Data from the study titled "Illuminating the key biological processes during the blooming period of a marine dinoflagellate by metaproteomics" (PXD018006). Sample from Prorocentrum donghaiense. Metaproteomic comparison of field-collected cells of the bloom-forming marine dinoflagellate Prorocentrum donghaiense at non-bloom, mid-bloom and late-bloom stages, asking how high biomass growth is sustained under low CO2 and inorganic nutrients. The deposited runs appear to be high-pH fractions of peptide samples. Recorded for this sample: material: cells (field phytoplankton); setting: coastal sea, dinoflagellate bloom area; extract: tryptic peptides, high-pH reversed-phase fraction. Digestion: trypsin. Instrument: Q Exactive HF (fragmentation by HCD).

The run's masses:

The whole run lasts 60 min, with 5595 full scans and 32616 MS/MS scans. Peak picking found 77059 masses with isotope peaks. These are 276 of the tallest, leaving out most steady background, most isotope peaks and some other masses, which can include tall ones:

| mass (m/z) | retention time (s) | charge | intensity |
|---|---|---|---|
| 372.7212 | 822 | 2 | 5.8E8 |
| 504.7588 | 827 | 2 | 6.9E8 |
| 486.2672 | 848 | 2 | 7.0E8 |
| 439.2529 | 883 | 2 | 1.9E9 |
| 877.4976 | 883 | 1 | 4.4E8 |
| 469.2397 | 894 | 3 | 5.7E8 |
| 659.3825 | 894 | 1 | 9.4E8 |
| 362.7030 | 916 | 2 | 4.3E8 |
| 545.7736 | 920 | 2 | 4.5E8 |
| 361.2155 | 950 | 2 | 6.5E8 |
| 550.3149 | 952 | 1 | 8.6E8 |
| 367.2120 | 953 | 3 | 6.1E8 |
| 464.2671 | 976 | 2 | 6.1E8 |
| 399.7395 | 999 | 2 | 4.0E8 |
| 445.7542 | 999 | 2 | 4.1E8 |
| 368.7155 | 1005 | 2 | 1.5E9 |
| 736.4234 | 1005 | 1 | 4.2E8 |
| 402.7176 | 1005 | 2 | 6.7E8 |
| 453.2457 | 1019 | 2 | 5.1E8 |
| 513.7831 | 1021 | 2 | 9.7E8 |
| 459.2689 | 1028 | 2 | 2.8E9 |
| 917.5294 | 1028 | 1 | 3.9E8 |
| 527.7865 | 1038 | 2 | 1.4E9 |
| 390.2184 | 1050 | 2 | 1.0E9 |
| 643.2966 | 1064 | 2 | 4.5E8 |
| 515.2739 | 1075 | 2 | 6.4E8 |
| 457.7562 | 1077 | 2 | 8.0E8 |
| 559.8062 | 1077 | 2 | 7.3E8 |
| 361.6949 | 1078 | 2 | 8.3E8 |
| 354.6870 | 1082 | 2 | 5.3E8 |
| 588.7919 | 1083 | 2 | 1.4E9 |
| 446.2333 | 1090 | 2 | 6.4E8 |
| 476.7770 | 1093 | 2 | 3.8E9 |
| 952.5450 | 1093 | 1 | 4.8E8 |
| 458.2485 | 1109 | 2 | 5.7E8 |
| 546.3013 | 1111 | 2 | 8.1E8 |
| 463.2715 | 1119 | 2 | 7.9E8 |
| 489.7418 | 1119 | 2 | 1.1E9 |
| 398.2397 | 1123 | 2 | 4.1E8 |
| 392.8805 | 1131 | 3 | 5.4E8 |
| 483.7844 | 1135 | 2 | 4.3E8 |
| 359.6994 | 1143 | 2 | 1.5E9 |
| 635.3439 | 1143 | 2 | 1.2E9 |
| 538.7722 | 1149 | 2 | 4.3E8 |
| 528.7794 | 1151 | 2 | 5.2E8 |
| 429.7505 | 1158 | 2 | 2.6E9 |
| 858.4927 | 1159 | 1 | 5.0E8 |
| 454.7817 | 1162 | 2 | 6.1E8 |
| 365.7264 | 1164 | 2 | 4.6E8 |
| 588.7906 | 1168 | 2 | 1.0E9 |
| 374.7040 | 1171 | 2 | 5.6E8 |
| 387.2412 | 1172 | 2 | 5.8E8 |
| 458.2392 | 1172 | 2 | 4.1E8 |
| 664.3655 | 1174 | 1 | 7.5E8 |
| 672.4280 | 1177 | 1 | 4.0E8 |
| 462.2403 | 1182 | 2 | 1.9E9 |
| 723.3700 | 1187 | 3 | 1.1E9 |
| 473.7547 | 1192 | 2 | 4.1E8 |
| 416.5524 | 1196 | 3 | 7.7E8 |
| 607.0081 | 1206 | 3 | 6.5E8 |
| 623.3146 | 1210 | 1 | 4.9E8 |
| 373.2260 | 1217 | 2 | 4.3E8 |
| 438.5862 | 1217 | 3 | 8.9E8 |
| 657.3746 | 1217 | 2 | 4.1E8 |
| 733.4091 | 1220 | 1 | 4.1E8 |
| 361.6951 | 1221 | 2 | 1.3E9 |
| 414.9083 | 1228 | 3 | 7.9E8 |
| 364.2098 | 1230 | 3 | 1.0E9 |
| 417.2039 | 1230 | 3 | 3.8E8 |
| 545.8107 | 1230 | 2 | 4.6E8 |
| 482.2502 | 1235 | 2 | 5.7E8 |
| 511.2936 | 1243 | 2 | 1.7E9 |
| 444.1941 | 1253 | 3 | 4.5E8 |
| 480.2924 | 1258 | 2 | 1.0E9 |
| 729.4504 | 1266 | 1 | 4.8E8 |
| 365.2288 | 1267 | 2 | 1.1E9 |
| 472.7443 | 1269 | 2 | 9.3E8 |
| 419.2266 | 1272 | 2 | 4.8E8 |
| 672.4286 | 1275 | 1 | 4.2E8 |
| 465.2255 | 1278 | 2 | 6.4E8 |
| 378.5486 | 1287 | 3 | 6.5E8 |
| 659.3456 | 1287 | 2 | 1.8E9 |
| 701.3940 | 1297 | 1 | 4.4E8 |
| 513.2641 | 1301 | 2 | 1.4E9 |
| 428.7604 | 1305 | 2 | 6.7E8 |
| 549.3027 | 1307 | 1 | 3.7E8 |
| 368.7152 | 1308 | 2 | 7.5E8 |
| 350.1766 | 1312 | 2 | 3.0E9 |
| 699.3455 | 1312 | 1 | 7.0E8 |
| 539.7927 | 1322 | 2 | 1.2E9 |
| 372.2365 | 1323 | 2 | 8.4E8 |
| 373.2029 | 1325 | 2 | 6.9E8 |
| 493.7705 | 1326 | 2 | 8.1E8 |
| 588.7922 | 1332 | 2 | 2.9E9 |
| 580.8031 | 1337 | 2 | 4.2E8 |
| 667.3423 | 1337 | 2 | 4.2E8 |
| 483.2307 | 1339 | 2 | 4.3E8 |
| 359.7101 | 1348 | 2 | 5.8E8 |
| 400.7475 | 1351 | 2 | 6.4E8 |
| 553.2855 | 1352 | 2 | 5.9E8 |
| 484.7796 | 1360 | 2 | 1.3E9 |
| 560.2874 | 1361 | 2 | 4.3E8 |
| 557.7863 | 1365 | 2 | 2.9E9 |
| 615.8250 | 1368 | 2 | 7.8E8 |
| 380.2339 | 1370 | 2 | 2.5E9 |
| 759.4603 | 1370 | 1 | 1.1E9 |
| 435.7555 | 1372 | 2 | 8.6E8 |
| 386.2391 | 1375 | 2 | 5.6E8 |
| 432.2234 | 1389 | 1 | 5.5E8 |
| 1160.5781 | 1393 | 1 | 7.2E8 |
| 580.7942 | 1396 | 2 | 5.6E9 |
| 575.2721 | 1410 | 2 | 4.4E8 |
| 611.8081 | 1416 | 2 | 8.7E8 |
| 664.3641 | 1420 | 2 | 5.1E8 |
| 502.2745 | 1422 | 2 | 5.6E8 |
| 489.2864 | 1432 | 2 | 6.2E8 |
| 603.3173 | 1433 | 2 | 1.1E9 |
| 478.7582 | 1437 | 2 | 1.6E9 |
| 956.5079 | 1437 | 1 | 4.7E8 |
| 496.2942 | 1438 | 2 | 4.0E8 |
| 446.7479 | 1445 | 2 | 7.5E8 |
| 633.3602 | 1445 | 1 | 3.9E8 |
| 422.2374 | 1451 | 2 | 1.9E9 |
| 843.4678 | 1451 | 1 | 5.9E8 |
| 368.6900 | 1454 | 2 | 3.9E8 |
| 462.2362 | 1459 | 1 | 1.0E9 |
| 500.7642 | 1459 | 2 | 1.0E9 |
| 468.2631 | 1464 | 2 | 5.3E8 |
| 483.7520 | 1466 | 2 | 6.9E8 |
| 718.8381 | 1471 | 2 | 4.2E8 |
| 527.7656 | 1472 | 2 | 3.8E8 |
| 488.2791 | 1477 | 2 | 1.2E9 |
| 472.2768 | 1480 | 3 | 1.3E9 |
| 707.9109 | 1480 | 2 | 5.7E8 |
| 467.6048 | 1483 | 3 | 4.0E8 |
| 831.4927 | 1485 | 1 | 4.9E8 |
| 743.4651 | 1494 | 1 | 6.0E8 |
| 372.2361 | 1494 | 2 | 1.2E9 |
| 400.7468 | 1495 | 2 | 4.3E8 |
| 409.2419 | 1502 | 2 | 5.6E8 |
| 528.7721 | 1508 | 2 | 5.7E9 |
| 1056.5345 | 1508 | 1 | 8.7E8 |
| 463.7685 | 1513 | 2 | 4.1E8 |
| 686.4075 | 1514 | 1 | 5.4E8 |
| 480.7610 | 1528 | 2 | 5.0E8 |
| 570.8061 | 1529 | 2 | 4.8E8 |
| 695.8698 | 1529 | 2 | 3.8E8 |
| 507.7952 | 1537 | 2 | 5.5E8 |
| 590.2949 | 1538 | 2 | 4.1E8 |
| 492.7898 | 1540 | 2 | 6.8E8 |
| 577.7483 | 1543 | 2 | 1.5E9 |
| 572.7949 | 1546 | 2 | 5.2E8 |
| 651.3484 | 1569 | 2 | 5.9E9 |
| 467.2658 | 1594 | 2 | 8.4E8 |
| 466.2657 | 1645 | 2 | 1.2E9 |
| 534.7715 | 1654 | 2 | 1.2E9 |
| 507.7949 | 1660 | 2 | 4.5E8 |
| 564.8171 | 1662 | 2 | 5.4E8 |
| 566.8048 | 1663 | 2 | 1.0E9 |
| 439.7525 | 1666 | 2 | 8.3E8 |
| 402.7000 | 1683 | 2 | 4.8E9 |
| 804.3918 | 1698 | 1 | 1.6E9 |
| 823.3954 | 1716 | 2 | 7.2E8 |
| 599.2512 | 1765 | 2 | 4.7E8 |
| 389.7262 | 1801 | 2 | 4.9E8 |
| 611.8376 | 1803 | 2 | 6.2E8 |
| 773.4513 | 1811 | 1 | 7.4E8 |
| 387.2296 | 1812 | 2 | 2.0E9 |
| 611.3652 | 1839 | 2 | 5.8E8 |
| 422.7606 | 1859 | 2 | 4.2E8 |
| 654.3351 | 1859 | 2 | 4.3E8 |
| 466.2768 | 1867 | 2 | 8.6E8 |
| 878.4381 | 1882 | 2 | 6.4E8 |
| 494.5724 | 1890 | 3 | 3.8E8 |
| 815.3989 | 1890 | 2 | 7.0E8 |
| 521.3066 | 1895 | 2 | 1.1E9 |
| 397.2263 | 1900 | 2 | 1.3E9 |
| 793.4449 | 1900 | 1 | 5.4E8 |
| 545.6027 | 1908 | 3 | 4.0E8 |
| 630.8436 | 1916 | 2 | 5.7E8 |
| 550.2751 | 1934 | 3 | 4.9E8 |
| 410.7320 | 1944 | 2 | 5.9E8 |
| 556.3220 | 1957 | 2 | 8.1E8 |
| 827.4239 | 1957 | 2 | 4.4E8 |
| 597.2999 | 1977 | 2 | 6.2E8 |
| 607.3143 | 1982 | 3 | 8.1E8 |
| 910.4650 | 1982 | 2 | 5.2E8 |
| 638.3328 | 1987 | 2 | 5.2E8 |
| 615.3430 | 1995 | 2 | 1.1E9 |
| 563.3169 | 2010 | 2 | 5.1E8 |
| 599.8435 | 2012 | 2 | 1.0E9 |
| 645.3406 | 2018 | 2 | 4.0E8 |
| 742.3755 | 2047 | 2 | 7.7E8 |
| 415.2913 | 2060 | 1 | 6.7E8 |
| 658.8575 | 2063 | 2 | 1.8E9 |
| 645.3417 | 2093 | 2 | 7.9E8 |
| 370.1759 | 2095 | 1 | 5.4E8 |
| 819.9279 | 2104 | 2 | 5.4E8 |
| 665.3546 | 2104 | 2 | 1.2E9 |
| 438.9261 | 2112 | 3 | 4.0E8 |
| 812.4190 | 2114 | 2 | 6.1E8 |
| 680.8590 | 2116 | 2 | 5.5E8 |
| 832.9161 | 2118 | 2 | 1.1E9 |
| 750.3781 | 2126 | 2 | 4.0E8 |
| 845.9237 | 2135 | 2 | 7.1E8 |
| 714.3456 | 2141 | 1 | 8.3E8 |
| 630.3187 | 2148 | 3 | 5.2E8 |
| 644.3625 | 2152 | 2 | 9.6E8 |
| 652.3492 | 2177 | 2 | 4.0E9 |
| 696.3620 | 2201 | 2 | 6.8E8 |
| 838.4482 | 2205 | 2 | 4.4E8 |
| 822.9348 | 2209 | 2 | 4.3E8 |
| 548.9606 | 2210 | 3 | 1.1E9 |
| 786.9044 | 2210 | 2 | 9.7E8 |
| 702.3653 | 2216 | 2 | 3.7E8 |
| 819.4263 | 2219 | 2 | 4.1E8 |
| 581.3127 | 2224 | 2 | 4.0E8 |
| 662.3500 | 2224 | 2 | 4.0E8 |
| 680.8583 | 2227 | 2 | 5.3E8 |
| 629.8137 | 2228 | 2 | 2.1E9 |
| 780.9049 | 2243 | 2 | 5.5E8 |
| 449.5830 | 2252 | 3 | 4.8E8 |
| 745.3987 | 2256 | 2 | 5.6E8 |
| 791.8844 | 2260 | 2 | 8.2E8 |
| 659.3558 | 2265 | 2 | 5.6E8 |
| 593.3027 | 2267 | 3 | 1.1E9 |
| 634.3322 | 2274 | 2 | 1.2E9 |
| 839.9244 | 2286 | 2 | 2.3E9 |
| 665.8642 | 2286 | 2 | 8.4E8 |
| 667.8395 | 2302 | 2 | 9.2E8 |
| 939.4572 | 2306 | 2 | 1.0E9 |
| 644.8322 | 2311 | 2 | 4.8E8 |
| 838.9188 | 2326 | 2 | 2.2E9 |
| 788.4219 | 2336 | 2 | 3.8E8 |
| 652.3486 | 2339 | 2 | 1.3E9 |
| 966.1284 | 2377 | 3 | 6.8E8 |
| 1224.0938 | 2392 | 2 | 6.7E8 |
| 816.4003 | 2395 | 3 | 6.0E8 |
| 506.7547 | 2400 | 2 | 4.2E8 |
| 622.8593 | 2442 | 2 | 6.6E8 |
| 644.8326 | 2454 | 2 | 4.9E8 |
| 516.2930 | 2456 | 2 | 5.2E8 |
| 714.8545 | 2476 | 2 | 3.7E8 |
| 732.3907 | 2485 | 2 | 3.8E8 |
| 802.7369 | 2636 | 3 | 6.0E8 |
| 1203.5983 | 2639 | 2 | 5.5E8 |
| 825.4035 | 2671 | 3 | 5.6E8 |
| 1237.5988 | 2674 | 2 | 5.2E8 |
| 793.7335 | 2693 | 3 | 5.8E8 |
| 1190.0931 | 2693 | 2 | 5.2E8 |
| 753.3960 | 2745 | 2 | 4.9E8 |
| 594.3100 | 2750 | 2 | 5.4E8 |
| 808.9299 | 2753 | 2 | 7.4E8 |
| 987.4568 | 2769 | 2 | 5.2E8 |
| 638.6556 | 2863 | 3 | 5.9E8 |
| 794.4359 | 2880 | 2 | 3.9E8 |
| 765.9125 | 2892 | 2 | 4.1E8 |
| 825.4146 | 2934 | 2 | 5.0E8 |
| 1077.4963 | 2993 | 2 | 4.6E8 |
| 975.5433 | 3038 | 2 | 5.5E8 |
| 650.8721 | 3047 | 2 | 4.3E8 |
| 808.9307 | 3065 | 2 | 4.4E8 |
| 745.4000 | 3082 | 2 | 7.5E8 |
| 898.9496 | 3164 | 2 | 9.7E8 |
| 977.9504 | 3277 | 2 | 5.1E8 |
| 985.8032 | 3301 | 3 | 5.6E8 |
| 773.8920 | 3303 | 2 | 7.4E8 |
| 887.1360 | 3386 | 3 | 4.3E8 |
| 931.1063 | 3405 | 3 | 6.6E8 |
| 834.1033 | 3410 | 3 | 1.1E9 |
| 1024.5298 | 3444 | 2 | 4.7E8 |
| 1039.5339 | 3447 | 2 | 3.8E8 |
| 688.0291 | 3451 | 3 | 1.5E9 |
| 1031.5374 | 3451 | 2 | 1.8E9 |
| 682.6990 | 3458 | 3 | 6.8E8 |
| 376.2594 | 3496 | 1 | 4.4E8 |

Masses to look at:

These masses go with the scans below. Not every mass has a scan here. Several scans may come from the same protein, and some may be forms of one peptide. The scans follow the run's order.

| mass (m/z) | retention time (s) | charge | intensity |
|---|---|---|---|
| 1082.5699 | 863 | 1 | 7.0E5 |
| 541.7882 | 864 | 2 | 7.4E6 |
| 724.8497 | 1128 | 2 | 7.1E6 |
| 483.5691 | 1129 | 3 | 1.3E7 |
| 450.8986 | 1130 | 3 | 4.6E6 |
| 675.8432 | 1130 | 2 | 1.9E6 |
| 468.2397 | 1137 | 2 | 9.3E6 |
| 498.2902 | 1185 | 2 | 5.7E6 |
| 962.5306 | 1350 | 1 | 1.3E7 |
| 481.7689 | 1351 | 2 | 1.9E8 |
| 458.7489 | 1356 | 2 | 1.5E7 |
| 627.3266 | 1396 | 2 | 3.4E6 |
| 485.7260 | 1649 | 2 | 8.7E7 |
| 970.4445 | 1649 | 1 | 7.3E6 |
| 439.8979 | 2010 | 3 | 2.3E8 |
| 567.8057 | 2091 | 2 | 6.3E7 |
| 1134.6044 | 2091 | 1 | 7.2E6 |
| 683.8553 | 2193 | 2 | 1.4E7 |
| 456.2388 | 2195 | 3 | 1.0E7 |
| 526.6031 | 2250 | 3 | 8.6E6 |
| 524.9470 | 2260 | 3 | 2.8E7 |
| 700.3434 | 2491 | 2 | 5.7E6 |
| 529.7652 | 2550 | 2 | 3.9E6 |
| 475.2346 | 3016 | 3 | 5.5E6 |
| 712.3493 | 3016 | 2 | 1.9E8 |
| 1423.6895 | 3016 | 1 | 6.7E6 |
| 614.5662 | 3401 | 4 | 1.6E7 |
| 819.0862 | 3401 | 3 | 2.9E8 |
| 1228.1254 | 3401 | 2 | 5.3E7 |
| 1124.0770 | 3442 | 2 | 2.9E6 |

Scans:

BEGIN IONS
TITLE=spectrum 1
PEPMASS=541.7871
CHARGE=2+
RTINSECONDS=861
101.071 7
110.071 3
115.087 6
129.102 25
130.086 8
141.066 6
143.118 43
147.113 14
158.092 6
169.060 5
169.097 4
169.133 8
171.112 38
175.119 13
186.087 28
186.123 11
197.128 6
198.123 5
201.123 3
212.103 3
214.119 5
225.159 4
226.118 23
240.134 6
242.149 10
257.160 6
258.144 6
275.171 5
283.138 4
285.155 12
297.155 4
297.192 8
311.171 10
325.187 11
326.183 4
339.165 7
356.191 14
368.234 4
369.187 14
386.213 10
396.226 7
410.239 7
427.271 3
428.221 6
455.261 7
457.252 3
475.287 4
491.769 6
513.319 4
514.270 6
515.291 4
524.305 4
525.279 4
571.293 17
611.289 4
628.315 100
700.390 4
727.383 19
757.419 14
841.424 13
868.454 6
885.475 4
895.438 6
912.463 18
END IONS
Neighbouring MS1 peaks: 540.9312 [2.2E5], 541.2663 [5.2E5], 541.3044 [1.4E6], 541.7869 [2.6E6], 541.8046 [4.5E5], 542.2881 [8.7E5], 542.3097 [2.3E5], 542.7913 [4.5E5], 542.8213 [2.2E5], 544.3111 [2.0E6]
Marked peaks: 175.119: y1, 386.213: y3, 457.252: y4, 514.270: y5, 571.293: y6, 628.315: y7, 727.383: y8, 841.424: y9, 912.463: y10, 171.112: b2, 242.149: b3, 356.191: b4, 455.261: b5, 158.092: y1-17, 369.187: y3-17, 611.289: y7-17, 895.438: y10-17, 339.165: b4-17, 143.118: a2, 169.097: int AP, 186.087: int AN, 186.123: int NV-28, 212.103: int PN, 214.119: int NV, 226.118: int GAP, 283.138: int APN, 285.155: int VAN
Plausible peptides: {"AVANVGGGAPNR": "99%"}

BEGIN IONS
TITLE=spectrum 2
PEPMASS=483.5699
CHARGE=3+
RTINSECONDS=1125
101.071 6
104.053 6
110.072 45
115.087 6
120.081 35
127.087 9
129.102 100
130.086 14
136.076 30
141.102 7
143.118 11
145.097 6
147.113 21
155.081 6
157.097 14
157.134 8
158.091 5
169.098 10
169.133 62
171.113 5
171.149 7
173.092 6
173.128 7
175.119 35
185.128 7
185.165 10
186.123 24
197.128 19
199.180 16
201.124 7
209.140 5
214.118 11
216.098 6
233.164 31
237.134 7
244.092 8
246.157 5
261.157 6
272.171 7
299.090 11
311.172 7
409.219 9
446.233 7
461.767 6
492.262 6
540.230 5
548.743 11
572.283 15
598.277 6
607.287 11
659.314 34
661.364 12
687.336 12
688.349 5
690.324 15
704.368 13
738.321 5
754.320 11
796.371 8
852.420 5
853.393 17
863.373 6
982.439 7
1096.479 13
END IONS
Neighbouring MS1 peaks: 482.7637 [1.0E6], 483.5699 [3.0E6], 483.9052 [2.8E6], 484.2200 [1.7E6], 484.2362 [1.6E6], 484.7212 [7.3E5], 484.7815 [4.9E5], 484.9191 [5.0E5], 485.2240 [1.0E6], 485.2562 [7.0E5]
Marked peaks: 175.119: y1, 409.219: y3, 572.283: y4, 659.314: y5, 796.371: y6, 853.393: y7, 982.439: y8, 1096.479: y9, 548.743: y9(2+), 598.277: y10(2+), 157.097: b2, 158.091: y1-17, 540.230: y9-17(2+), 687.336: y12-18(2+), 129.102: a2, 169.133: int VP-28, 186.123: int VN-28, 197.128: int VP, 214.118: int VN, 216.098: int NE-28, 244.092: int NE, 311.172: int PVN, 110.072: imm H, 136.076: imm Y
Plausible peptides: {"GVPVNEGHSYAYR": "99%"}

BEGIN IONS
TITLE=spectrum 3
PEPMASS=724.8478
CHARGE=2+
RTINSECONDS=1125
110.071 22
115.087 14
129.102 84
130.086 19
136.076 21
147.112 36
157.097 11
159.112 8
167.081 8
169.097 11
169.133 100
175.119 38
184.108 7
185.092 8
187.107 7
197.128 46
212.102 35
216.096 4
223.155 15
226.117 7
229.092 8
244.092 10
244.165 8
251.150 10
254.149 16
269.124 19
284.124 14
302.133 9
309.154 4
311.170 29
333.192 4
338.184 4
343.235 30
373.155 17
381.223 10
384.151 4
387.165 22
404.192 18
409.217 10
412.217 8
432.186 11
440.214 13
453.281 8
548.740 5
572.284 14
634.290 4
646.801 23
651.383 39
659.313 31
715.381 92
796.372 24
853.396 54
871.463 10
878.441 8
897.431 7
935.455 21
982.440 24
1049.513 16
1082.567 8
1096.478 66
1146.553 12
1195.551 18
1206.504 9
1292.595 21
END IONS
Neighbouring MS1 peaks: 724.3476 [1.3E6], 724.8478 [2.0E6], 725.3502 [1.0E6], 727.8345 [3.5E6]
The same neutral mass as scan 2, at another charge and at about the same time. Shared peaks include scan 2's y3, y4, y5, y6, y7, y8, y9 and y9(2+).
Marked peaks: 175.119: y1, 338.184: y2, 409.217: y3, 572.284: y4, 659.313: y5, 796.372: y6, 853.396: y7, 982.440: y8, 1096.478: y9, 548.740: y9(2+), 1195.551: y10, 1292.595: y11, 646.801: y11(2+), 157.097: b2, 254.149: b3, 129.102: a2, 311.170: int PVN, 440.214: int PVNE, 634.290: int PVNEGH, 110.071: imm H, 136.076: imm Y
Plausible peptides: {"GVPVNEGHSYAYR": "99%"}

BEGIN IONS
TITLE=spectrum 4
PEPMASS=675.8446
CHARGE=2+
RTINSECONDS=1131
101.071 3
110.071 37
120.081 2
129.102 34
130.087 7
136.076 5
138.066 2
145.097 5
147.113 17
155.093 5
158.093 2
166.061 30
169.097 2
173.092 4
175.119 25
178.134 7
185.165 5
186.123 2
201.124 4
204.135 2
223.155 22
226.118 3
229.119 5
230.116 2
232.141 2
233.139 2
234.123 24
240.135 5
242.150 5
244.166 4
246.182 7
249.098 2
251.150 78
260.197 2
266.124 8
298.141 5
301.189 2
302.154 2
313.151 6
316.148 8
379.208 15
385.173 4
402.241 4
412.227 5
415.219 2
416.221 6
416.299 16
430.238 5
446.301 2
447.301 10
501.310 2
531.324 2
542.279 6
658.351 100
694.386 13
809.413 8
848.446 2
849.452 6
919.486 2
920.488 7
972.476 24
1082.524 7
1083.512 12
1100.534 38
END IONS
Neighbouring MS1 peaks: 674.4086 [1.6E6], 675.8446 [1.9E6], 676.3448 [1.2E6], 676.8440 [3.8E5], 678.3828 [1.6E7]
Marked peaks: 175.119: y1, 416.299: y3, 531.324: y4, 694.386: y5, 809.413: y6, 972.476: y7, 1100.534: y8, 251.150: b2, 379.208: b3, 158.093: y1-17, 1082.524: y8-18, 1083.512: y8-17, 233.139: b2-18, 223.155: a2, 266.124: int HQ, 101.071: imm Q, 110.071: imm H, 136.076: imm Y
Plausible peptides: {"LHQYDYDKIR": "99%"}

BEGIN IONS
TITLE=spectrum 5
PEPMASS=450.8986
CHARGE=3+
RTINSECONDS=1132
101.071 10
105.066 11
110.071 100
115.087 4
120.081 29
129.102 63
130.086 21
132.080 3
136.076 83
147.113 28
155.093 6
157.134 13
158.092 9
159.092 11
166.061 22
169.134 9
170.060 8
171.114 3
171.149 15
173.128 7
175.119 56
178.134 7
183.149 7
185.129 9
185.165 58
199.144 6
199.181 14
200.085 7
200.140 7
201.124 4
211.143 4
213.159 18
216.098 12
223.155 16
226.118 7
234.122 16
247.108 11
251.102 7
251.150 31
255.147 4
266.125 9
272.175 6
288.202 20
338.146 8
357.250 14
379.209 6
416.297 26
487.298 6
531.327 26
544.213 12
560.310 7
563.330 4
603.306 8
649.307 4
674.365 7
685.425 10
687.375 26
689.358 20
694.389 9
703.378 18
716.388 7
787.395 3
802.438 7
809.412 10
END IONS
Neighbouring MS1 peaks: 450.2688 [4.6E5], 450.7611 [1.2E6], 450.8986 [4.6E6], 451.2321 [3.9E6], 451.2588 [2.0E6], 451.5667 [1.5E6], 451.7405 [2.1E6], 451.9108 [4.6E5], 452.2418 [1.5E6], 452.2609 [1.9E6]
Same neutral mass as scan 4, in a different charge state and at about the same time. Recurring here: that scan's b2, b3, y1, y3, y4, y5 and y6.
Marked peaks: 175.119: y1, 288.202: y2, 416.297: y3, 531.327: y4, 694.389: y5, 809.412: y6, 251.150: b2, 379.209: b3, 158.092: y1-17, 200.140: y3-17(2+), 223.155: a2, 544.213: int HQYD, 101.071: imm Q, 110.071: imm H, 136.076: imm Y
Plausible peptides: {"LHQYDYDKIR": "99%"}

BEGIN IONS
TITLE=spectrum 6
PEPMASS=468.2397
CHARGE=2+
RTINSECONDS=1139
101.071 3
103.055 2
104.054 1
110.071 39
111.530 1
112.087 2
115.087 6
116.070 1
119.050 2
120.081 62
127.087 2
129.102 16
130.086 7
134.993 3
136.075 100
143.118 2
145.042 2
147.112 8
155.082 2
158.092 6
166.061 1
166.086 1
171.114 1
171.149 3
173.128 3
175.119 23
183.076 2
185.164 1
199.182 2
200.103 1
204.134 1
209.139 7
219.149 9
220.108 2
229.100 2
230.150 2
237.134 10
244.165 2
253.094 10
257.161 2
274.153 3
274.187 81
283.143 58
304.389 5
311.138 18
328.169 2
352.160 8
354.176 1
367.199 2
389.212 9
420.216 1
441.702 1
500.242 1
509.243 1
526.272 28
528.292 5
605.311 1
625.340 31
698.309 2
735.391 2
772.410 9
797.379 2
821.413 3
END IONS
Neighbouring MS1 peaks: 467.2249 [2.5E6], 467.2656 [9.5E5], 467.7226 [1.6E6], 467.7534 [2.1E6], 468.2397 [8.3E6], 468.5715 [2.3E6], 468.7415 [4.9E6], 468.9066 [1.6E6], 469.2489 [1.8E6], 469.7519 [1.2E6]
Marked peaks: 175.119: y1, 274.187: y2, 389.212: y3, 526.272: y4, 625.340: y5, 772.410: y6, 311.138: b2, 158.092: y1-17, 257.161: y2-17, 509.243: y4-17, 283.143: a2, 209.139: int VH-28, 237.134: int VH, 253.094: int HD, 352.160: int VHD, 110.071: imm H, 112.087: imm R-17, 120.081: imm F, 136.075: imm Y
Plausible peptides: {"YFVHDVR": "99%"}

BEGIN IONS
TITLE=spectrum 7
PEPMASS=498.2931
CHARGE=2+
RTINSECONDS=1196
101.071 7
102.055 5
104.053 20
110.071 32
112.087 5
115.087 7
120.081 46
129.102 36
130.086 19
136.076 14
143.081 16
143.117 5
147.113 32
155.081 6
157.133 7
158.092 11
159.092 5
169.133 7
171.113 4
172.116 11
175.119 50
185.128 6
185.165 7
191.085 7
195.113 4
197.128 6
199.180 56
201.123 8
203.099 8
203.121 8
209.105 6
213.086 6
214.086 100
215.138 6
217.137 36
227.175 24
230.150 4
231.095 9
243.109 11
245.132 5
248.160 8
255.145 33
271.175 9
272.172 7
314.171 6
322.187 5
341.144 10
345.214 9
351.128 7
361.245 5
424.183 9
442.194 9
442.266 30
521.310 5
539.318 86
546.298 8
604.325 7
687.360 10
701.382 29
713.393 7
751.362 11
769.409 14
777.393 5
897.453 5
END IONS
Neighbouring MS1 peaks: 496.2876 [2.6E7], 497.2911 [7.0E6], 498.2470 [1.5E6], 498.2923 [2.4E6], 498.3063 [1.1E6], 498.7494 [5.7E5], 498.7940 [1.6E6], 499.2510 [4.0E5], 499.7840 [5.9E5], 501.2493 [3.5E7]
Marked peaks: 147.113: y1, 248.160: y2, 345.214: y3, 442.266: y4, 539.318: y5, 769.409: y7, 227.175: b2, 129.102: y1-18, 130.086: y1-17, 230.150: y2-18, 521.310: y5-18, 199.180: a2, 102.055: imm E
Plausible peptides: {"LLTEPPPTK": "99%"}

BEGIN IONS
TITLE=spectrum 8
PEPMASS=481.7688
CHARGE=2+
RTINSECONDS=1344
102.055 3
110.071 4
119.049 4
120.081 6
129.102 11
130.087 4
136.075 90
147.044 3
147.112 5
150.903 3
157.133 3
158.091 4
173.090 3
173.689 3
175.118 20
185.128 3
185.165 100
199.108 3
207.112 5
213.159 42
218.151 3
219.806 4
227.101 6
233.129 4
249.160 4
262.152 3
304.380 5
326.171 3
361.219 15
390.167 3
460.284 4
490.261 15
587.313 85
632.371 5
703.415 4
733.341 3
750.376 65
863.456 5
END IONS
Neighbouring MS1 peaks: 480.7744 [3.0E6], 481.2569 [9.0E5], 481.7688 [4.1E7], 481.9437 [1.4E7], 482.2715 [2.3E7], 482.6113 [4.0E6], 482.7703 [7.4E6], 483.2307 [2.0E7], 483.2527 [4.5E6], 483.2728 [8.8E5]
Marked peaks: 175.118: y1, 262.152: y2, 361.219: y3, 490.261: y4, 587.313: y5, 750.376: y6, 863.456: y7, 213.159: b2, 158.091: y1-17, 185.165: a2, 199.108: int PE-28, 227.101: int PE, 326.171: int PEV, 390.167: int YPE, 102.055: imm E, 136.075: imm Y
Plausible peptides: {"VIYPEVSR": "99%"}

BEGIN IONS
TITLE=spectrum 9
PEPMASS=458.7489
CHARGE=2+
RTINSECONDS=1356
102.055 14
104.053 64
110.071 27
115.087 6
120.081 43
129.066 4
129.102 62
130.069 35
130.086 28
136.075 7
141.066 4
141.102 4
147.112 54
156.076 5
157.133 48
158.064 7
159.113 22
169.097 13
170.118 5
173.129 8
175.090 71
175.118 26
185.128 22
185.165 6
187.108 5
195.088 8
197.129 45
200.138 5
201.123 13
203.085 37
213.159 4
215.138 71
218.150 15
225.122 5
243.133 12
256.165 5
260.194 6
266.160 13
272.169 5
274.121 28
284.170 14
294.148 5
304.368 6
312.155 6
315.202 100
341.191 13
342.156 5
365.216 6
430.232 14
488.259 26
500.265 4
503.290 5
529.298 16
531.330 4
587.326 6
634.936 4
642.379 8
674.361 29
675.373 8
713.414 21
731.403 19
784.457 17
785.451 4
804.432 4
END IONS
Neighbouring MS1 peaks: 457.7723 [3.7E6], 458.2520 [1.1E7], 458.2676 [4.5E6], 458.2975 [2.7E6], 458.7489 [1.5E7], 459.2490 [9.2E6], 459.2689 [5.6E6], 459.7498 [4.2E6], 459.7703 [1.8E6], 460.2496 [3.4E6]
Marked peaks: 147.112: y1, 218.150: y2, 315.202: y3, 430.232: y4, 529.298: y5, 642.379: y6, 713.414: y7, 784.457: y8, 203.085: b2, 274.121: b3, 129.102: y1-18, 130.086: y1-17, 200.138: y2-18, 201.123: y2-17, 175.090: a2, 141.102: int PA-28, 157.133: int AL-28, 169.097: int PA, 185.128: int AL, 185.165: int LV-28, 213.159: int LV, 256.165: int AAL, 312.155: int VDP, 104.053: imm M
Plausible peptides: {"MAALVDPAK isolated at M+1": "90%"}

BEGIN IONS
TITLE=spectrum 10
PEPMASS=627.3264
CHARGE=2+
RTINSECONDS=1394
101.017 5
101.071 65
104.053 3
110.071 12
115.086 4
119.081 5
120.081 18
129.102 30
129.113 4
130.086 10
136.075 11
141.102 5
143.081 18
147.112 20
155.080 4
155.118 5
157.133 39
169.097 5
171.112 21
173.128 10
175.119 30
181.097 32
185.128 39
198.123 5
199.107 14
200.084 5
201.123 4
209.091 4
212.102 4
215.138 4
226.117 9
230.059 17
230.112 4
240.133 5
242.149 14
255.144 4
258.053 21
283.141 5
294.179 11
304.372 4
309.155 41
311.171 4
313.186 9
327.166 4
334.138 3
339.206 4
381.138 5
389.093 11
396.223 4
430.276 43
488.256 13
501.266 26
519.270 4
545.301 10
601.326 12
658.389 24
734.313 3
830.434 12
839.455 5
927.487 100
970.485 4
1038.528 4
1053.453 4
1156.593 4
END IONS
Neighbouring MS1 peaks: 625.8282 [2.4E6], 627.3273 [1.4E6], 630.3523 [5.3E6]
Marked peaks: 175.119: y1, 430.276: y4, 545.301: y5, 658.389: y6, 830.434: y8, 927.487: y9, 1156.593: y11, 199.107: b2, 327.166: b3, 1038.528: y10-17, 519.270: y10-18(2+), 181.097: b2-18, 309.155: b3-18, 171.112: a2, 283.141: int QPG, 101.071: imm Q, 129.113: imm R
Plausible peptides: {"PTQPGDIDGVVR": "99%"}

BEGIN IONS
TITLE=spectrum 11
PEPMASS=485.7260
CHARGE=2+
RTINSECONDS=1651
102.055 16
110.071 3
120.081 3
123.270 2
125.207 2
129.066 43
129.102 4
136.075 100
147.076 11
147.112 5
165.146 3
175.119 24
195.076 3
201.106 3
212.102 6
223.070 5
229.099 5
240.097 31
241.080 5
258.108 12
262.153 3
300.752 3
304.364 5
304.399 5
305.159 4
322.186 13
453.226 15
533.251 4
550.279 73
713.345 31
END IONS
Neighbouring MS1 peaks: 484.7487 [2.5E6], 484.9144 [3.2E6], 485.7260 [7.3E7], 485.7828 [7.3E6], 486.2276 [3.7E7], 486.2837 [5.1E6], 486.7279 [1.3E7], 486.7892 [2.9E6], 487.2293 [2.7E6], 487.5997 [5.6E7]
Marked peaks: 175.119: y1, 322.186: y2, 453.226: y3, 550.279: y4, 713.345: y5, 258.108: b2, 305.159: y2-17, 533.251: y4-17, 240.097: b2-18, 241.080: b2-17, 102.055: a1, 201.106: int PM-28, 229.099: int PM, 120.081: imm F, 136.075: imm Y
Plausible peptides: {"EQYPMFR": "90%"}

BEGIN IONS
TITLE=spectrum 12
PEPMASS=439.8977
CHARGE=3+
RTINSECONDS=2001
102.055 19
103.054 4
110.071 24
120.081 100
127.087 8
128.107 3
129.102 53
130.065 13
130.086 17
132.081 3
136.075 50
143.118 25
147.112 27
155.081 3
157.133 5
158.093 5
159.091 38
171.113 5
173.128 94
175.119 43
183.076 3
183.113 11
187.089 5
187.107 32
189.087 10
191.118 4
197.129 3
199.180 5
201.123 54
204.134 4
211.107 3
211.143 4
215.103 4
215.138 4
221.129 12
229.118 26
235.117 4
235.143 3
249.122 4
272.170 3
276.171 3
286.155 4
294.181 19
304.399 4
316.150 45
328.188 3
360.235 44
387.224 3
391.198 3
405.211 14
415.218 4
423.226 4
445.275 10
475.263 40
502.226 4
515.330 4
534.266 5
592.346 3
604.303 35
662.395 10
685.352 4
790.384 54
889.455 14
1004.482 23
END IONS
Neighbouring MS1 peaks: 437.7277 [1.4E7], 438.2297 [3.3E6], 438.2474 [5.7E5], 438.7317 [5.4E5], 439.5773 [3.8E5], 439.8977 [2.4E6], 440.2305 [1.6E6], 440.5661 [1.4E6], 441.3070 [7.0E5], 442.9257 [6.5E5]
Marked peaks: 175.119: y1, 360.235: y3, 475.263: y4, 604.303: y5, 790.384: y6, 889.455: y7, 1004.482: y8, 201.123: b2, 158.093: y1-17, 183.113: b2-18, 173.128: a2, 187.107: int DV-28, 215.103: int DV, 229.118: int LD, 286.155: int VW, 316.150: int SLD, 328.188: int LDV, 415.218: int SLDV, 102.055: imm E, 159.091: imm W
Plausible peptides: {"ISLDVWEDGKR": "99%"}

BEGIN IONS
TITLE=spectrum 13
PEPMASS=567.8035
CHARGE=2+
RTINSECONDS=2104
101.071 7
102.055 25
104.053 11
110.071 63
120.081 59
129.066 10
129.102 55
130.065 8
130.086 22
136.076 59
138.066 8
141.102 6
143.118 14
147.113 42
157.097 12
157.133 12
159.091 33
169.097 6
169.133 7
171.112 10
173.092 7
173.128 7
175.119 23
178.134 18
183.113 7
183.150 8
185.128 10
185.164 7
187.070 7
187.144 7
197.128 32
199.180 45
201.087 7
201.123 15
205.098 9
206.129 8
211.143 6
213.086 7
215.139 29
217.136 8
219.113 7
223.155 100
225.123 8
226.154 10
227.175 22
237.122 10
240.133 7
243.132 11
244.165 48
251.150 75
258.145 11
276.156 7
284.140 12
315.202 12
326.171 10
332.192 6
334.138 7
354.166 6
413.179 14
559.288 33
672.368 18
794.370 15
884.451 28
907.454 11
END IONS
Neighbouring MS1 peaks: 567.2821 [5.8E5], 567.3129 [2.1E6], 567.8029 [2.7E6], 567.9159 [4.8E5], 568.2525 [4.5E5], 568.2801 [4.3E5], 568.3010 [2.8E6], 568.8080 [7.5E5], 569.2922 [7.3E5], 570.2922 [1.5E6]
Marked peaks: 147.113: y1, 276.156: y2, 559.288: y4, 672.368: y5, 884.451: y7, 251.150: b2, 129.102: y1-18, 130.086: y1-17, 258.145: y2-18, 223.155: a2, 326.171: int LPD, 413.179: int PWE, 102.055: imm E, 110.071: imm H, 159.091: imm W
Plausible peptides: {"HLPDLPWEK": "99%"}

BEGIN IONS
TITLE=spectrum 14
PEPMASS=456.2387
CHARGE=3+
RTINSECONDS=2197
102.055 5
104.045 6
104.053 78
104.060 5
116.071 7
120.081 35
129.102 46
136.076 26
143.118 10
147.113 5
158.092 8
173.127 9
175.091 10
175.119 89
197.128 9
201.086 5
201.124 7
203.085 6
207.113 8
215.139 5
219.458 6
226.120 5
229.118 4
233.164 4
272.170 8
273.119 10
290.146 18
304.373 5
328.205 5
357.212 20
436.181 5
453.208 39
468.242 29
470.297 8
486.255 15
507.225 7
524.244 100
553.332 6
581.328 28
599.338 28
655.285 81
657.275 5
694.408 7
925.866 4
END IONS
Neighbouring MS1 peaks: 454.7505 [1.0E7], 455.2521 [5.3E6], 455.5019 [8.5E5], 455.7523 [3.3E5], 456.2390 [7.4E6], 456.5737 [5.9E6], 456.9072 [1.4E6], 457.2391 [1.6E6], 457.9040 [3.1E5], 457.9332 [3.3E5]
Marked peaks: 175.119: y1, 290.146: y2, 453.208: y3, 524.244: y4, 655.285: y5, 486.255: b4, 599.338: b5, 158.092: y1-17, 273.119: y2-17, 436.181: y3-17, 468.242: b4-18, 581.328: b5-18, 694.408: b6-18, 102.055: a1, 215.139: a2, 175.091: int MA-28, 201.124: int DI-28, 203.085: int MA, 229.118: int DI, 357.212: int IKD, 470.297: int IKDI, 104.053: imm M, 136.076: imm Y
Plausible peptides: {"EIKDILMAYDR": "99%"}

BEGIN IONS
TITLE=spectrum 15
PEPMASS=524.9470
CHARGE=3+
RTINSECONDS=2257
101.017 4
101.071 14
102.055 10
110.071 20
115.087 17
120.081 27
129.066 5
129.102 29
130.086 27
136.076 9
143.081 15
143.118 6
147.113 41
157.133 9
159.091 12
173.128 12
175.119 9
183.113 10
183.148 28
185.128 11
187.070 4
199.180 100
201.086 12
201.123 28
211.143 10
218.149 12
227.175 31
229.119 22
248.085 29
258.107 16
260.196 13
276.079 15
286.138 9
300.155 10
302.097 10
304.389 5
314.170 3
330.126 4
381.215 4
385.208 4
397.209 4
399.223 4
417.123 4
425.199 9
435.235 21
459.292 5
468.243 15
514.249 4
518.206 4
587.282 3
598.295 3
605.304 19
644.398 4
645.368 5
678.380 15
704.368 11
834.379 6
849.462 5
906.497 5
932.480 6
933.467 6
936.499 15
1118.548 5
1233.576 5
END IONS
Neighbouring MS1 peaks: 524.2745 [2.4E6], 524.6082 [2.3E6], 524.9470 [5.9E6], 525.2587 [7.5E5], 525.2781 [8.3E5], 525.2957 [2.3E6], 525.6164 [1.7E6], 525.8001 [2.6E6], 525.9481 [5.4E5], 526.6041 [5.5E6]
Marked peaks: 147.113: y1, 218.149: y2, 381.215: y3, 468.243: y4, 605.304: y5, 704.368: y6, 932.480: y8, 1118.548: y10, 1233.576: y11, 227.175: b2, 129.102: y1-18, 130.086: y1-17, 201.123: y2-17, 199.180: a2, 187.070: int GE, 229.119: int LD, 286.138: int LDG, 302.097: int DGE, 399.223: int LLDG, 417.123: int DGED, 102.055: imm E, 110.071: imm H, 136.076: imm Y
Plausible peptides: {"LLLDGEDLVHSYAK": "99%"}

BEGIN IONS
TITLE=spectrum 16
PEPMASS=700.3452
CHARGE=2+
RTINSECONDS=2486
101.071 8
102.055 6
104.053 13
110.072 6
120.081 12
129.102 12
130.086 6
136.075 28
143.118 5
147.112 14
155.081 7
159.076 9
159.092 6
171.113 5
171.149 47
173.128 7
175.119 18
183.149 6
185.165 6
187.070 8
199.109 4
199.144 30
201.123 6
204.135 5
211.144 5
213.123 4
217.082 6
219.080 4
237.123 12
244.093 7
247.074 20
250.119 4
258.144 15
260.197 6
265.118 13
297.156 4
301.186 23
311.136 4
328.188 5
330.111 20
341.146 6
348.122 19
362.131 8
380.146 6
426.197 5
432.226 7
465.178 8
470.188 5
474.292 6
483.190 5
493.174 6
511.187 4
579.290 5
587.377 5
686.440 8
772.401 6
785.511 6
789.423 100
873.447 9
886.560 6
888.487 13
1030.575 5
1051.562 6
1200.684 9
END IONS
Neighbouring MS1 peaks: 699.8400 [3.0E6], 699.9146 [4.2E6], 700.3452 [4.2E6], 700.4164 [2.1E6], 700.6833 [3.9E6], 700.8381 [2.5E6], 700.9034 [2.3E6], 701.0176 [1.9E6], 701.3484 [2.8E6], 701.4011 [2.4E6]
Marked peaks: 175.119: y1, 432.226: y3, 579.290: y4, 789.423: y6, 888.487: y7, 1051.562: y8, 247.074: b2, 348.122: b3, 511.187: b4, 772.401: y6-17, 330.111: b3-18, 493.174: b4-18, 219.080: a2, 483.190: a4, 183.149: int PL-28, 211.144: int PL, 217.082: int DT, 237.123: int TY-28, 265.118: int TY, 362.131: int DTY-18, 380.146: int DTY, 101.071: imm Q, 102.055: imm E, 104.053: imm M, 120.081: imm F, 136.075: imm Y
Plausible peptides: {"MDTYVPLFQER isolated at M+1": "99%"}

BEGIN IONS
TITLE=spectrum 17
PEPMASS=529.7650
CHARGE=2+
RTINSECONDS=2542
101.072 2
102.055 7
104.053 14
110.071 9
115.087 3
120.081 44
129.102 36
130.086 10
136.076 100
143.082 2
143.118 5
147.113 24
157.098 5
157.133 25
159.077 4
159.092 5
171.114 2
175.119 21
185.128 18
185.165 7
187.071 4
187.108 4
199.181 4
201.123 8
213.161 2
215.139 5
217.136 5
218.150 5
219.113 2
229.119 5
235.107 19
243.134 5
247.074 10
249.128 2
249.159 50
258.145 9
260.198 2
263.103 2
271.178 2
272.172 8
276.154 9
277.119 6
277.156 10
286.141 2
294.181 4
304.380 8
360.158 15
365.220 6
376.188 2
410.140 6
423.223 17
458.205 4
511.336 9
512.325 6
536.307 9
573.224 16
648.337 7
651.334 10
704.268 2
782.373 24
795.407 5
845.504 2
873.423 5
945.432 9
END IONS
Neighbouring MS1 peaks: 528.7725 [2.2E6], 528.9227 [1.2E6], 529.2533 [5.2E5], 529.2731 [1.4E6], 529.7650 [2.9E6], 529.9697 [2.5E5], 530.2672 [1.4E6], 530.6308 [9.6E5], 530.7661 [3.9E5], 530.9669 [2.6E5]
Marked peaks: 147.113: y1, 276.154: y2, 423.223: y3, 536.307: y4, 651.334: y5, 782.373: y6, 945.432: y7, 277.156: b2, 129.102: y1-18, 130.086: y1-17, 258.145: y2-18, 249.159: a2, 201.123: int DI-28, 229.119: int DI, 247.074: int MD, 277.119: int FE, 360.158: int MDI, 376.188: int DIF, 410.140: int YMD, 102.055: imm E, 104.053: imm M, 120.081: imm F, 136.076: imm Y
Plausible peptides: {"LYMDIFEK": "99%"}

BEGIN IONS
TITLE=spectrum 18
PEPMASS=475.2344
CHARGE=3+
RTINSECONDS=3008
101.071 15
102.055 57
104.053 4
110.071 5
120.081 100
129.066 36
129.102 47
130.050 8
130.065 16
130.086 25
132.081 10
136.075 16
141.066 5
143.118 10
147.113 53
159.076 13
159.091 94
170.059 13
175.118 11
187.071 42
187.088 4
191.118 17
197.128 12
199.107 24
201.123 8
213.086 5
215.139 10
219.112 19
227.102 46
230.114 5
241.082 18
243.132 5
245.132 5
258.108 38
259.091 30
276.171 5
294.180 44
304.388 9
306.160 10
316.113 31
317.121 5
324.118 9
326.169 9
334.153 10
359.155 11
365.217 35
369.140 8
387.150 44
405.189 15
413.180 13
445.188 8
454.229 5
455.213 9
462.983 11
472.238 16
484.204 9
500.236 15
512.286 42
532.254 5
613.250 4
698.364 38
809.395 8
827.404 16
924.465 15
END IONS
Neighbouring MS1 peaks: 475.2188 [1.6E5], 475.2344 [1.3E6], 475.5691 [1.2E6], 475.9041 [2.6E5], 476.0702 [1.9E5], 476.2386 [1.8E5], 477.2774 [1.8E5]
Marked peaks: 147.113: y1, 294.180: y2, 365.217: y3, 512.286: y4, 698.364: y5, 827.404: y6, 924.465: y7, 129.066: b2, 258.108: b3, 387.150: b4, 500.236: b5, 129.102: y1-18, 130.086: y1-17, 276.171: y2-18, 809.395: y6-18, 369.140: b4-18, 101.071: a2, 230.114: a3, 359.155: a4, 472.238: a5, 159.076: int GE-28, 187.071: int GE, 191.118: int FA-28, 199.107: int PE-28, 215.139: int EI-28, 219.112: int FA, 227.102: int PE, 241.082: int EE-18, 243.132: int EI, 259.091: int EE, 306.160: int WF-28, 316.113: int GEE, 334.153: int WF, 405.189: int WFA, 413.180: int PEW, 102.055: imm E, 120.081: imm F, 159.091: imm W
Plausible peptides: {"AGEEIPEWFAFK": "99%"}

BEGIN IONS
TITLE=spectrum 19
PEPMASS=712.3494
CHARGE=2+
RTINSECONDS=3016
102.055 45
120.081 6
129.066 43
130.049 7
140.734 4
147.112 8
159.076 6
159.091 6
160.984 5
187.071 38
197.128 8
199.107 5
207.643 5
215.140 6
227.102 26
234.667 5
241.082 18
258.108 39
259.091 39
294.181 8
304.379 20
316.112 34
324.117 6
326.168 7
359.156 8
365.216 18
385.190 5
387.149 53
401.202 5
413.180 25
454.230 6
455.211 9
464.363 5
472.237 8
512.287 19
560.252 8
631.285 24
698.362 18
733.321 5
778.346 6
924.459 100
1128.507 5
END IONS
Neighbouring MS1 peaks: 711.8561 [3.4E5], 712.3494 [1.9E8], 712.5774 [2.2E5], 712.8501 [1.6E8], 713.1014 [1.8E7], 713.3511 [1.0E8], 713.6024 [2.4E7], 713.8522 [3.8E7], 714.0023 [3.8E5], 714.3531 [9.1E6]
The same neutral mass as scan 18, at another charge and at about the same time. Recurring here: scan 18's b3, b4, y1, y2, y3, y4, y5 and y7.
Marked peaks: 147.112: y1, 294.181: y2, 365.216: y3, 512.287: y4, 698.362: y5, 924.459: y7, 129.066: b2, 258.108: b3, 387.149: b4, 359.156: a4, 159.076: int GE-28, 187.071: int GE, 199.107: int PE-28, 227.102: int PE, 241.082: int EE-18, 259.091: int EE, 316.112: int GEE, 413.180: int PEW, 560.252: int PEWF, 631.285: int PEWFA, 102.055: imm E, 120.081: imm F, 159.091: imm W
Plausible peptides: {"AGEEIPEWFAFK": "99%"}

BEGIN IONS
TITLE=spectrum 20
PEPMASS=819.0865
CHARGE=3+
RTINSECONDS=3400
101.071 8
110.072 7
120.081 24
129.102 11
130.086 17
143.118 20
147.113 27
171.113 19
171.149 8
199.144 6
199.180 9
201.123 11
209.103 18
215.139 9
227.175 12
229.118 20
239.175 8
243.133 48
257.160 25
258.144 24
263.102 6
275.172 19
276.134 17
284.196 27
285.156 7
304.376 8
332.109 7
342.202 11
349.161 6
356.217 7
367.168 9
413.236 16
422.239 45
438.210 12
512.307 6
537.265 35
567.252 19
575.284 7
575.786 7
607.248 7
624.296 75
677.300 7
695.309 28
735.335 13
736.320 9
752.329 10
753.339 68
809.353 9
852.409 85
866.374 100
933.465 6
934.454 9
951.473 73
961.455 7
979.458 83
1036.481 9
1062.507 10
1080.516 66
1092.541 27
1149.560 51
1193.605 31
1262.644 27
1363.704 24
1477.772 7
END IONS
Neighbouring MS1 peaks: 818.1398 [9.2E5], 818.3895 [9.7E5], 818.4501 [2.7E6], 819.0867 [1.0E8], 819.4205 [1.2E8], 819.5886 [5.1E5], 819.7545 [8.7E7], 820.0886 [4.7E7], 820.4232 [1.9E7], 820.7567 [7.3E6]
Marked peaks: 147.113: y1, 275.172: y2, 422.239: y3, 537.265: y4, 624.296: y5, 753.339: y6, 852.409: y7, 951.473: y8, 1080.516: y9, 1193.605: y10, 1363.704: y12, 209.103: b2, 367.168: b4, 438.210: b5, 567.252: b6, 695.309: b8, 752.329: b9, 809.353: b10, 866.374: b11, 979.458: b12, 1092.541: b13, 1149.560: b14, 575.284: b14(2+), 1262.644: b15, 129.102: y1-18, 130.086: y1-17, 257.160: y2-18, 258.144: y2-17, 735.335: y6-18, 736.320: y6-17, 933.465: y8-18, 934.454: y8-17, 1062.507: y9-18, 349.161: b4-18, 677.300: b8-18, 961.455: b12-18, 143.118: int GI-28, 171.113: int GI, 171.149: int VV-28, 199.144: int VV, 199.180: int II-28, 201.123: int EV-28, 215.139: int LE-28, 227.175: int II, 229.118: int EV, 243.133: int LE, 263.102: int DF, 276.134: int FQ, 284.196: int GII, 285.156: int GGGI, 332.109: int ESD, 342.202: int LEV, 356.217: int LLE, 413.236: int GLLE, 101.071: imm Q, 110.072: imm H, 120.081: imm F, 575.786: b14(2+) M+1
Plausible peptides: {"AHSAAEGAGGGIIGLLEVVESDFQK": "99%"}

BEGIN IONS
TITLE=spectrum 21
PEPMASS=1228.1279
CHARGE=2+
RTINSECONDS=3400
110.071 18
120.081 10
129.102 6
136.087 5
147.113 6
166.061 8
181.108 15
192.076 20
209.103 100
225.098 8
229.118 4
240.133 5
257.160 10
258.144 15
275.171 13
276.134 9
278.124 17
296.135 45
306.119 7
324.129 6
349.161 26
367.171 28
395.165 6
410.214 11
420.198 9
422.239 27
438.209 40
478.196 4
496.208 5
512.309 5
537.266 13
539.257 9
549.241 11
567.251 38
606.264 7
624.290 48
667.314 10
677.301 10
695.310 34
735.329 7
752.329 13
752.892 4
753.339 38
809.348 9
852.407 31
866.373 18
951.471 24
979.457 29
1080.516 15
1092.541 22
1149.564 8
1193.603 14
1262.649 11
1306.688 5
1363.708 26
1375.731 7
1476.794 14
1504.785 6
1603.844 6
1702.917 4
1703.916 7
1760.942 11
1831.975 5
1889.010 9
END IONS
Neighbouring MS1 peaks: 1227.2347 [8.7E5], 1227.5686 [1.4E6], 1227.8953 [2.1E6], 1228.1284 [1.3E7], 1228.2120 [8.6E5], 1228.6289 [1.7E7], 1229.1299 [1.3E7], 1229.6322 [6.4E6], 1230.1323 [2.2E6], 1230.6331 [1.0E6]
The same neutral mass as scan 20, in a different charge state and at about the same time. The peaks in common include that scan's y3, y4, y6, y7, y8, y9, y10 and y12.
Marked peaks: 147.113: y1, 275.171: y2, 422.239: y3, 537.266: y4, 753.339: y6, 852.407: y7, 951.471: y8, 1080.516: y9, 1193.603: y10, 1306.688: y11, 1363.708: y12, 1476.794: y13, 1703.916: y16, 1760.942: y17, 1889.010: y19, 209.103: b2, 296.135: b3, 367.171: b4, 438.209: b5, 567.251: b6, 695.310: b8, 752.329: b9, 809.348: b10, 866.373: b11, 979.457: b12, 1092.541: b13, 1149.564: b14, 1262.649: b15, 1375.731: b16, 1504.785: b17, 752.892: b17(2+), 1603.844: b18, 1702.917: b19, 129.102: y1-18, 257.160: y2-18, 258.144: y2-17, 735.329: y6-18, 278.124: b3-18, 349.161: b4-18, 420.198: b5-18, 549.241: b6-18, 606.264: b7-18, 677.301: b8-18, 181.108: a2, 410.214: a5, 539.257: a6, 667.314: a8, 225.098: int HS, 229.118: int EV, 276.134: int FQ, 478.196: int SDFQ, 110.071: imm H, 120.081: imm F
Plausible peptides: {"AHSAAEGAGGGIIGLLEVVESDFQK": "99%"}

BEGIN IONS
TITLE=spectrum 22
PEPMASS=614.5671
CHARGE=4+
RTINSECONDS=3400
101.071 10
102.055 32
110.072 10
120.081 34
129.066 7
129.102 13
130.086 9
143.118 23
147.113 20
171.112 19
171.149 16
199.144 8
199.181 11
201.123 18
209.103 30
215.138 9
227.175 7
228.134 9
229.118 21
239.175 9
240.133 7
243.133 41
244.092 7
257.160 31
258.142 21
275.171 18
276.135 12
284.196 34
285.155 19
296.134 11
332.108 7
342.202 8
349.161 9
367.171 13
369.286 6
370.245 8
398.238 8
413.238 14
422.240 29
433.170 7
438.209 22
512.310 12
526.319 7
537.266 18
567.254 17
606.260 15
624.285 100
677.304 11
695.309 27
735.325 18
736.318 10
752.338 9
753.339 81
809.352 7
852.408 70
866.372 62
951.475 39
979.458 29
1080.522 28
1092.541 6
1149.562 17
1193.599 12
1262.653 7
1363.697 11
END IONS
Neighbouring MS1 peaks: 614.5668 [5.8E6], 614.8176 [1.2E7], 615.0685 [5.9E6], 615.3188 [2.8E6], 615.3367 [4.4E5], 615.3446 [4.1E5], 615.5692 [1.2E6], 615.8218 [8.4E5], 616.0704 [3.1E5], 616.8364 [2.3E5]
The same neutral mass as scan 20, at another charge and at about the same time. The peaks in common include scan 20's y3, y4, y6, y7, y8, y9, y10 and y12.
Marked peaks: 147.113: y1, 275.171: y2, 422.240: y3, 537.266: y4, 753.339: y6, 852.408: y7, 951.475: y8, 1080.522: y9, 1193.599: y10, 1363.697: y12, 209.103: b2, 296.134: b3, 367.171: b4, 438.209: b5, 567.254: b6, 695.309: b8, 809.352: b10, 866.372: b11, 979.458: b12, 1092.541: b13, 1149.562: b14, 1262.653: b15, 129.102: y1-18, 130.086: y1-17, 257.160: y2-18, 258.142: y2-17, 735.325: y6-18, 736.318: y6-17, 349.161: b4-18, 606.260: b7-18, 677.304: b8-18, 129.066: int GA, 143.118: int GI-28, 171.112: int GI, 171.149: int VV-28, 199.144: int VV, 199.181: int II-28, 201.123: int EV-28, 215.138: int LE-28, 227.175: int II, 228.134: int GGI, 229.118: int EV, 243.133: int LE, 276.135: int FQ, 284.196: int GII, 285.155: int GGGI, 332.108: int ESD, 342.202: int LEV, 413.238: int GLLE, 101.071: imm Q, 102.055: imm E, 110.072: imm H, 120.081: imm F
Plausible peptides: {"AHSAAEGAGGGIIGLLEVVESDFQK": "99%"}

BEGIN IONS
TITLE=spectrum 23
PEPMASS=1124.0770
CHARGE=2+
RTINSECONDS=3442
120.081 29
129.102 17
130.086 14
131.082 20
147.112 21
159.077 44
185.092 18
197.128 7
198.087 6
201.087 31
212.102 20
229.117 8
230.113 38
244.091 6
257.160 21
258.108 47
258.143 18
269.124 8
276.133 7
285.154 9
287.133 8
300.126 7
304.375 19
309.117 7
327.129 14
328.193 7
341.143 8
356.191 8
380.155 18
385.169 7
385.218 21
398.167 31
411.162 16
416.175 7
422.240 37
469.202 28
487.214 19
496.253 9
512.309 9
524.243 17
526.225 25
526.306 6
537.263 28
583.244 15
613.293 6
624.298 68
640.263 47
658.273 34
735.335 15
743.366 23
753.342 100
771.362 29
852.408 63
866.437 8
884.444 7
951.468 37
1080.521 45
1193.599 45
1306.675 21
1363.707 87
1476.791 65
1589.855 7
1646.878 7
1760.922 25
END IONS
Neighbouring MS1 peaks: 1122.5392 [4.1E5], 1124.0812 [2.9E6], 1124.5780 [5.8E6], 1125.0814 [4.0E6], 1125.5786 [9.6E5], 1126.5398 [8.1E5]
Relative to scan 20, the neutral mass is about 208.10 Da lighter. Shared peaks include scan 20's y4, y5, y6, y7, y8, y9, y10 and y12. Moved by the same mass: that scan's b5 to 230.113 (b3 here), b8 to 487.214 (b6 here), b11 to 658.273 (b9 here), b12 to 771.362 (b10 here), b13 to 884.444 (b11 here).
Marked peaks: 147.112: y1, 422.240: y3, 537.263: y4, 624.298: y5, 753.342: y6, 852.408: y7, 951.468: y8, 1080.521: y9, 1193.599: y10, 1306.675: y11, 1363.707: y12, 1476.791: y13, 1589.855: y14, 1646.878: y15, 1760.922: y17, 159.077: b2, 230.113: b3, 416.175: b5, 487.214: b6, 658.273: b9, 771.362: b10, 884.444: b11, 129.102: y1-18, 130.086: y1-17, 257.160: y2-18, 258.143: y2-17, 735.335: y6-18, 212.102: b3-18, 341.143: b4-18, 398.167: b5-18, 469.202: b6-18, 526.225: b7-18, 583.244: b8-18, 640.263: b9-18, 866.437: b11-18, 131.082: a2, 743.366: a10, 201.087: int AE, 229.117: int EV, 258.108: int AEG, 276.133: int FQ, 285.154: int GGGI, 120.081: imm F
Plausible peptides: {"SAAEGAGGGIIGLLEVVESDFQK": "99%"}

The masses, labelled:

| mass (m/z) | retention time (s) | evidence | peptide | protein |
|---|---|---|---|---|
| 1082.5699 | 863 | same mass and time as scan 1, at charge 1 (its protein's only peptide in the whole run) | AVANVGGGAPNR | Peptidase M16 C-terminal domain-containing protein (A0ABN9Y5N1) (rests on one peptide) |
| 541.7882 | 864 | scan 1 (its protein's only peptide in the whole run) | AVANVGGGAPNR | Peptidase M16 C-terminal domain-containing protein (A0ABN9Y5N1) (rests on one peptide) |
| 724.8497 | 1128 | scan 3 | GVPVNEGHSYAYR | sulfate adenylyltransferase (A0ABN9RZH2) |
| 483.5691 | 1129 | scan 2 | GVPVNEGHSYAYR | sulfate adenylyltransferase (A0ABN9RZH2) |
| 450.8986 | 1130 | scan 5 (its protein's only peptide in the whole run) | LHQYDYDKIR | Methionine aminopeptidase 2 (A0ABN9VBG3) (rests on one peptide) |
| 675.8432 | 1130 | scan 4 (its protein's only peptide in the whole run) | LHQYDYDKIR | Methionine aminopeptidase 2 (A0ABN9VBG3) (rests on one peptide) |
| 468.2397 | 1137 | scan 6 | YFVHDVR | fumarate hydratase (A0ABN9SH53) |
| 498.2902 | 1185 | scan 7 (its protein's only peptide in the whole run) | LLTEPPPTK | PRA1 family protein (A0ABN9U3D7) (rests on one peptide) |
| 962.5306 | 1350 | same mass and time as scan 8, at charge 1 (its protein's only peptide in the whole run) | VIYPEVSR | GYF domain-containing protein (A0ABN9RP15) (rests on one peptide) |
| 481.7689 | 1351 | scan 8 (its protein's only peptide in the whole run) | VIYPEVSR | GYF domain-containing protein (A0ABN9RP15) (rests on one peptide) |
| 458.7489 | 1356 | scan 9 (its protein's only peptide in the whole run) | MAALVDPAK isolated at M+1 | J domain-containing protein (A0ABN9SZK4) (rests on one peptide) |
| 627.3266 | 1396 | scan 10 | PTQPGDIDGVVR | sulfate adenylyltransferase (A0ABN9RZH2) |
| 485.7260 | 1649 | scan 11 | EQYPMFR | a variant or close relative of sulfate adenylyltransferase (A0ABN9RZH2) |
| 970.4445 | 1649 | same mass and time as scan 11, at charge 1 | EQYPMFR | a variant or close relative of sulfate adenylyltransferase (A0ABN9RZH2) |
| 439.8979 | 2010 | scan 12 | ISLDVWEDGKR | sulfate adenylyltransferase (A0ABN9RZH2) |
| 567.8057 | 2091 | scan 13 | HLPDLPWEK | sulfate adenylyltransferase (A0ABN9RZH2) |
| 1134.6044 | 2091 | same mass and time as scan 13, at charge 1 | HLPDLPWEK | sulfate adenylyltransferase (A0ABN9RZH2) |
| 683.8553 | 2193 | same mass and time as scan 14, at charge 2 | EIKDILMAYDR | PDZ domain-containing protein (A0ABN9QIG8) |
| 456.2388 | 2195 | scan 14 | EIKDILMAYDR | PDZ domain-containing protein (A0ABN9QIG8) |
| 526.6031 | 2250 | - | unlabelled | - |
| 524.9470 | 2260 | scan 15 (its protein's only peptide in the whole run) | LLLDGEDLVHSYAK | Phospholipase B-like (A0ABN9R7X3) (rests on one peptide) |
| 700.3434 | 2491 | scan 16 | MDTYVPLFQER isolated at M+1 | fumarate hydratase (A0ABN9SH53) |
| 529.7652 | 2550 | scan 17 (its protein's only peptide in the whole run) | LYMDIFEK | J domain-containing protein (A0ABN9SZK4) (rests on one peptide) |
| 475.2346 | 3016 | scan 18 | AGEEIPEWFAFK | sulfate adenylyltransferase (A0ABN9RZH2) |
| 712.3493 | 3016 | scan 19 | AGEEIPEWFAFK | sulfate adenylyltransferase (A0ABN9RZH2) |
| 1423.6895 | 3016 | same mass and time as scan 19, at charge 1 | AGEEIPEWFAFK | sulfate adenylyltransferase (A0ABN9RZH2) |
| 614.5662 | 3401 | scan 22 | AHSAAEGAGGGIIGLLEVVESDFQK | Uncharacterized protein (A0ABN9T2S8) |
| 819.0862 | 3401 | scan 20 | AHSAAEGAGGGIIGLLEVVESDFQK | Uncharacterized protein (A0ABN9T2S8) |
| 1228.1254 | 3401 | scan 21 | AHSAAEGAGGGIIGLLEVVESDFQK | Uncharacterized protein (A0ABN9T2S8) |
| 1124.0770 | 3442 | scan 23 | SAAEGAGGGIIGLLEVVESDFQK | Uncharacterized protein (A0ABN9T2S8) |

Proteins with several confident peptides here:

- Scans 2, 3, 10, 11, 12, 13, 18 and 19: 6 peptides of sulfate adenylyltransferase (PCOR1329_LOCUS23557, A0ABN9RZH2, Prorocentrum cordatum) or of its close relatives.
- Scans 6 and 16: 2 peptides of fumarate hydratase (PCOR1329_LOCUS29434, A0ABN9SH53, Prorocentrum cordatum). These scans cover residues 347-353 and 500-510 of its 596 residues.
- Scans 9 and 17: 2 peptides of J domain-containing protein (PCOR1329_LOCUS34097, A0ABN9SZK4, Prorocentrum cordatum). These scans cover residues 112-120 and 383-390 of its 449 residues.
- Scans 20, 21, 22 and 23: 2 peptides of Uncharacterized protein (PCOR1329_LOCUS34869, A0ABN9T2S8, Prorocentrum cordatum). These scans cover residues 71-95 of its 223 residues.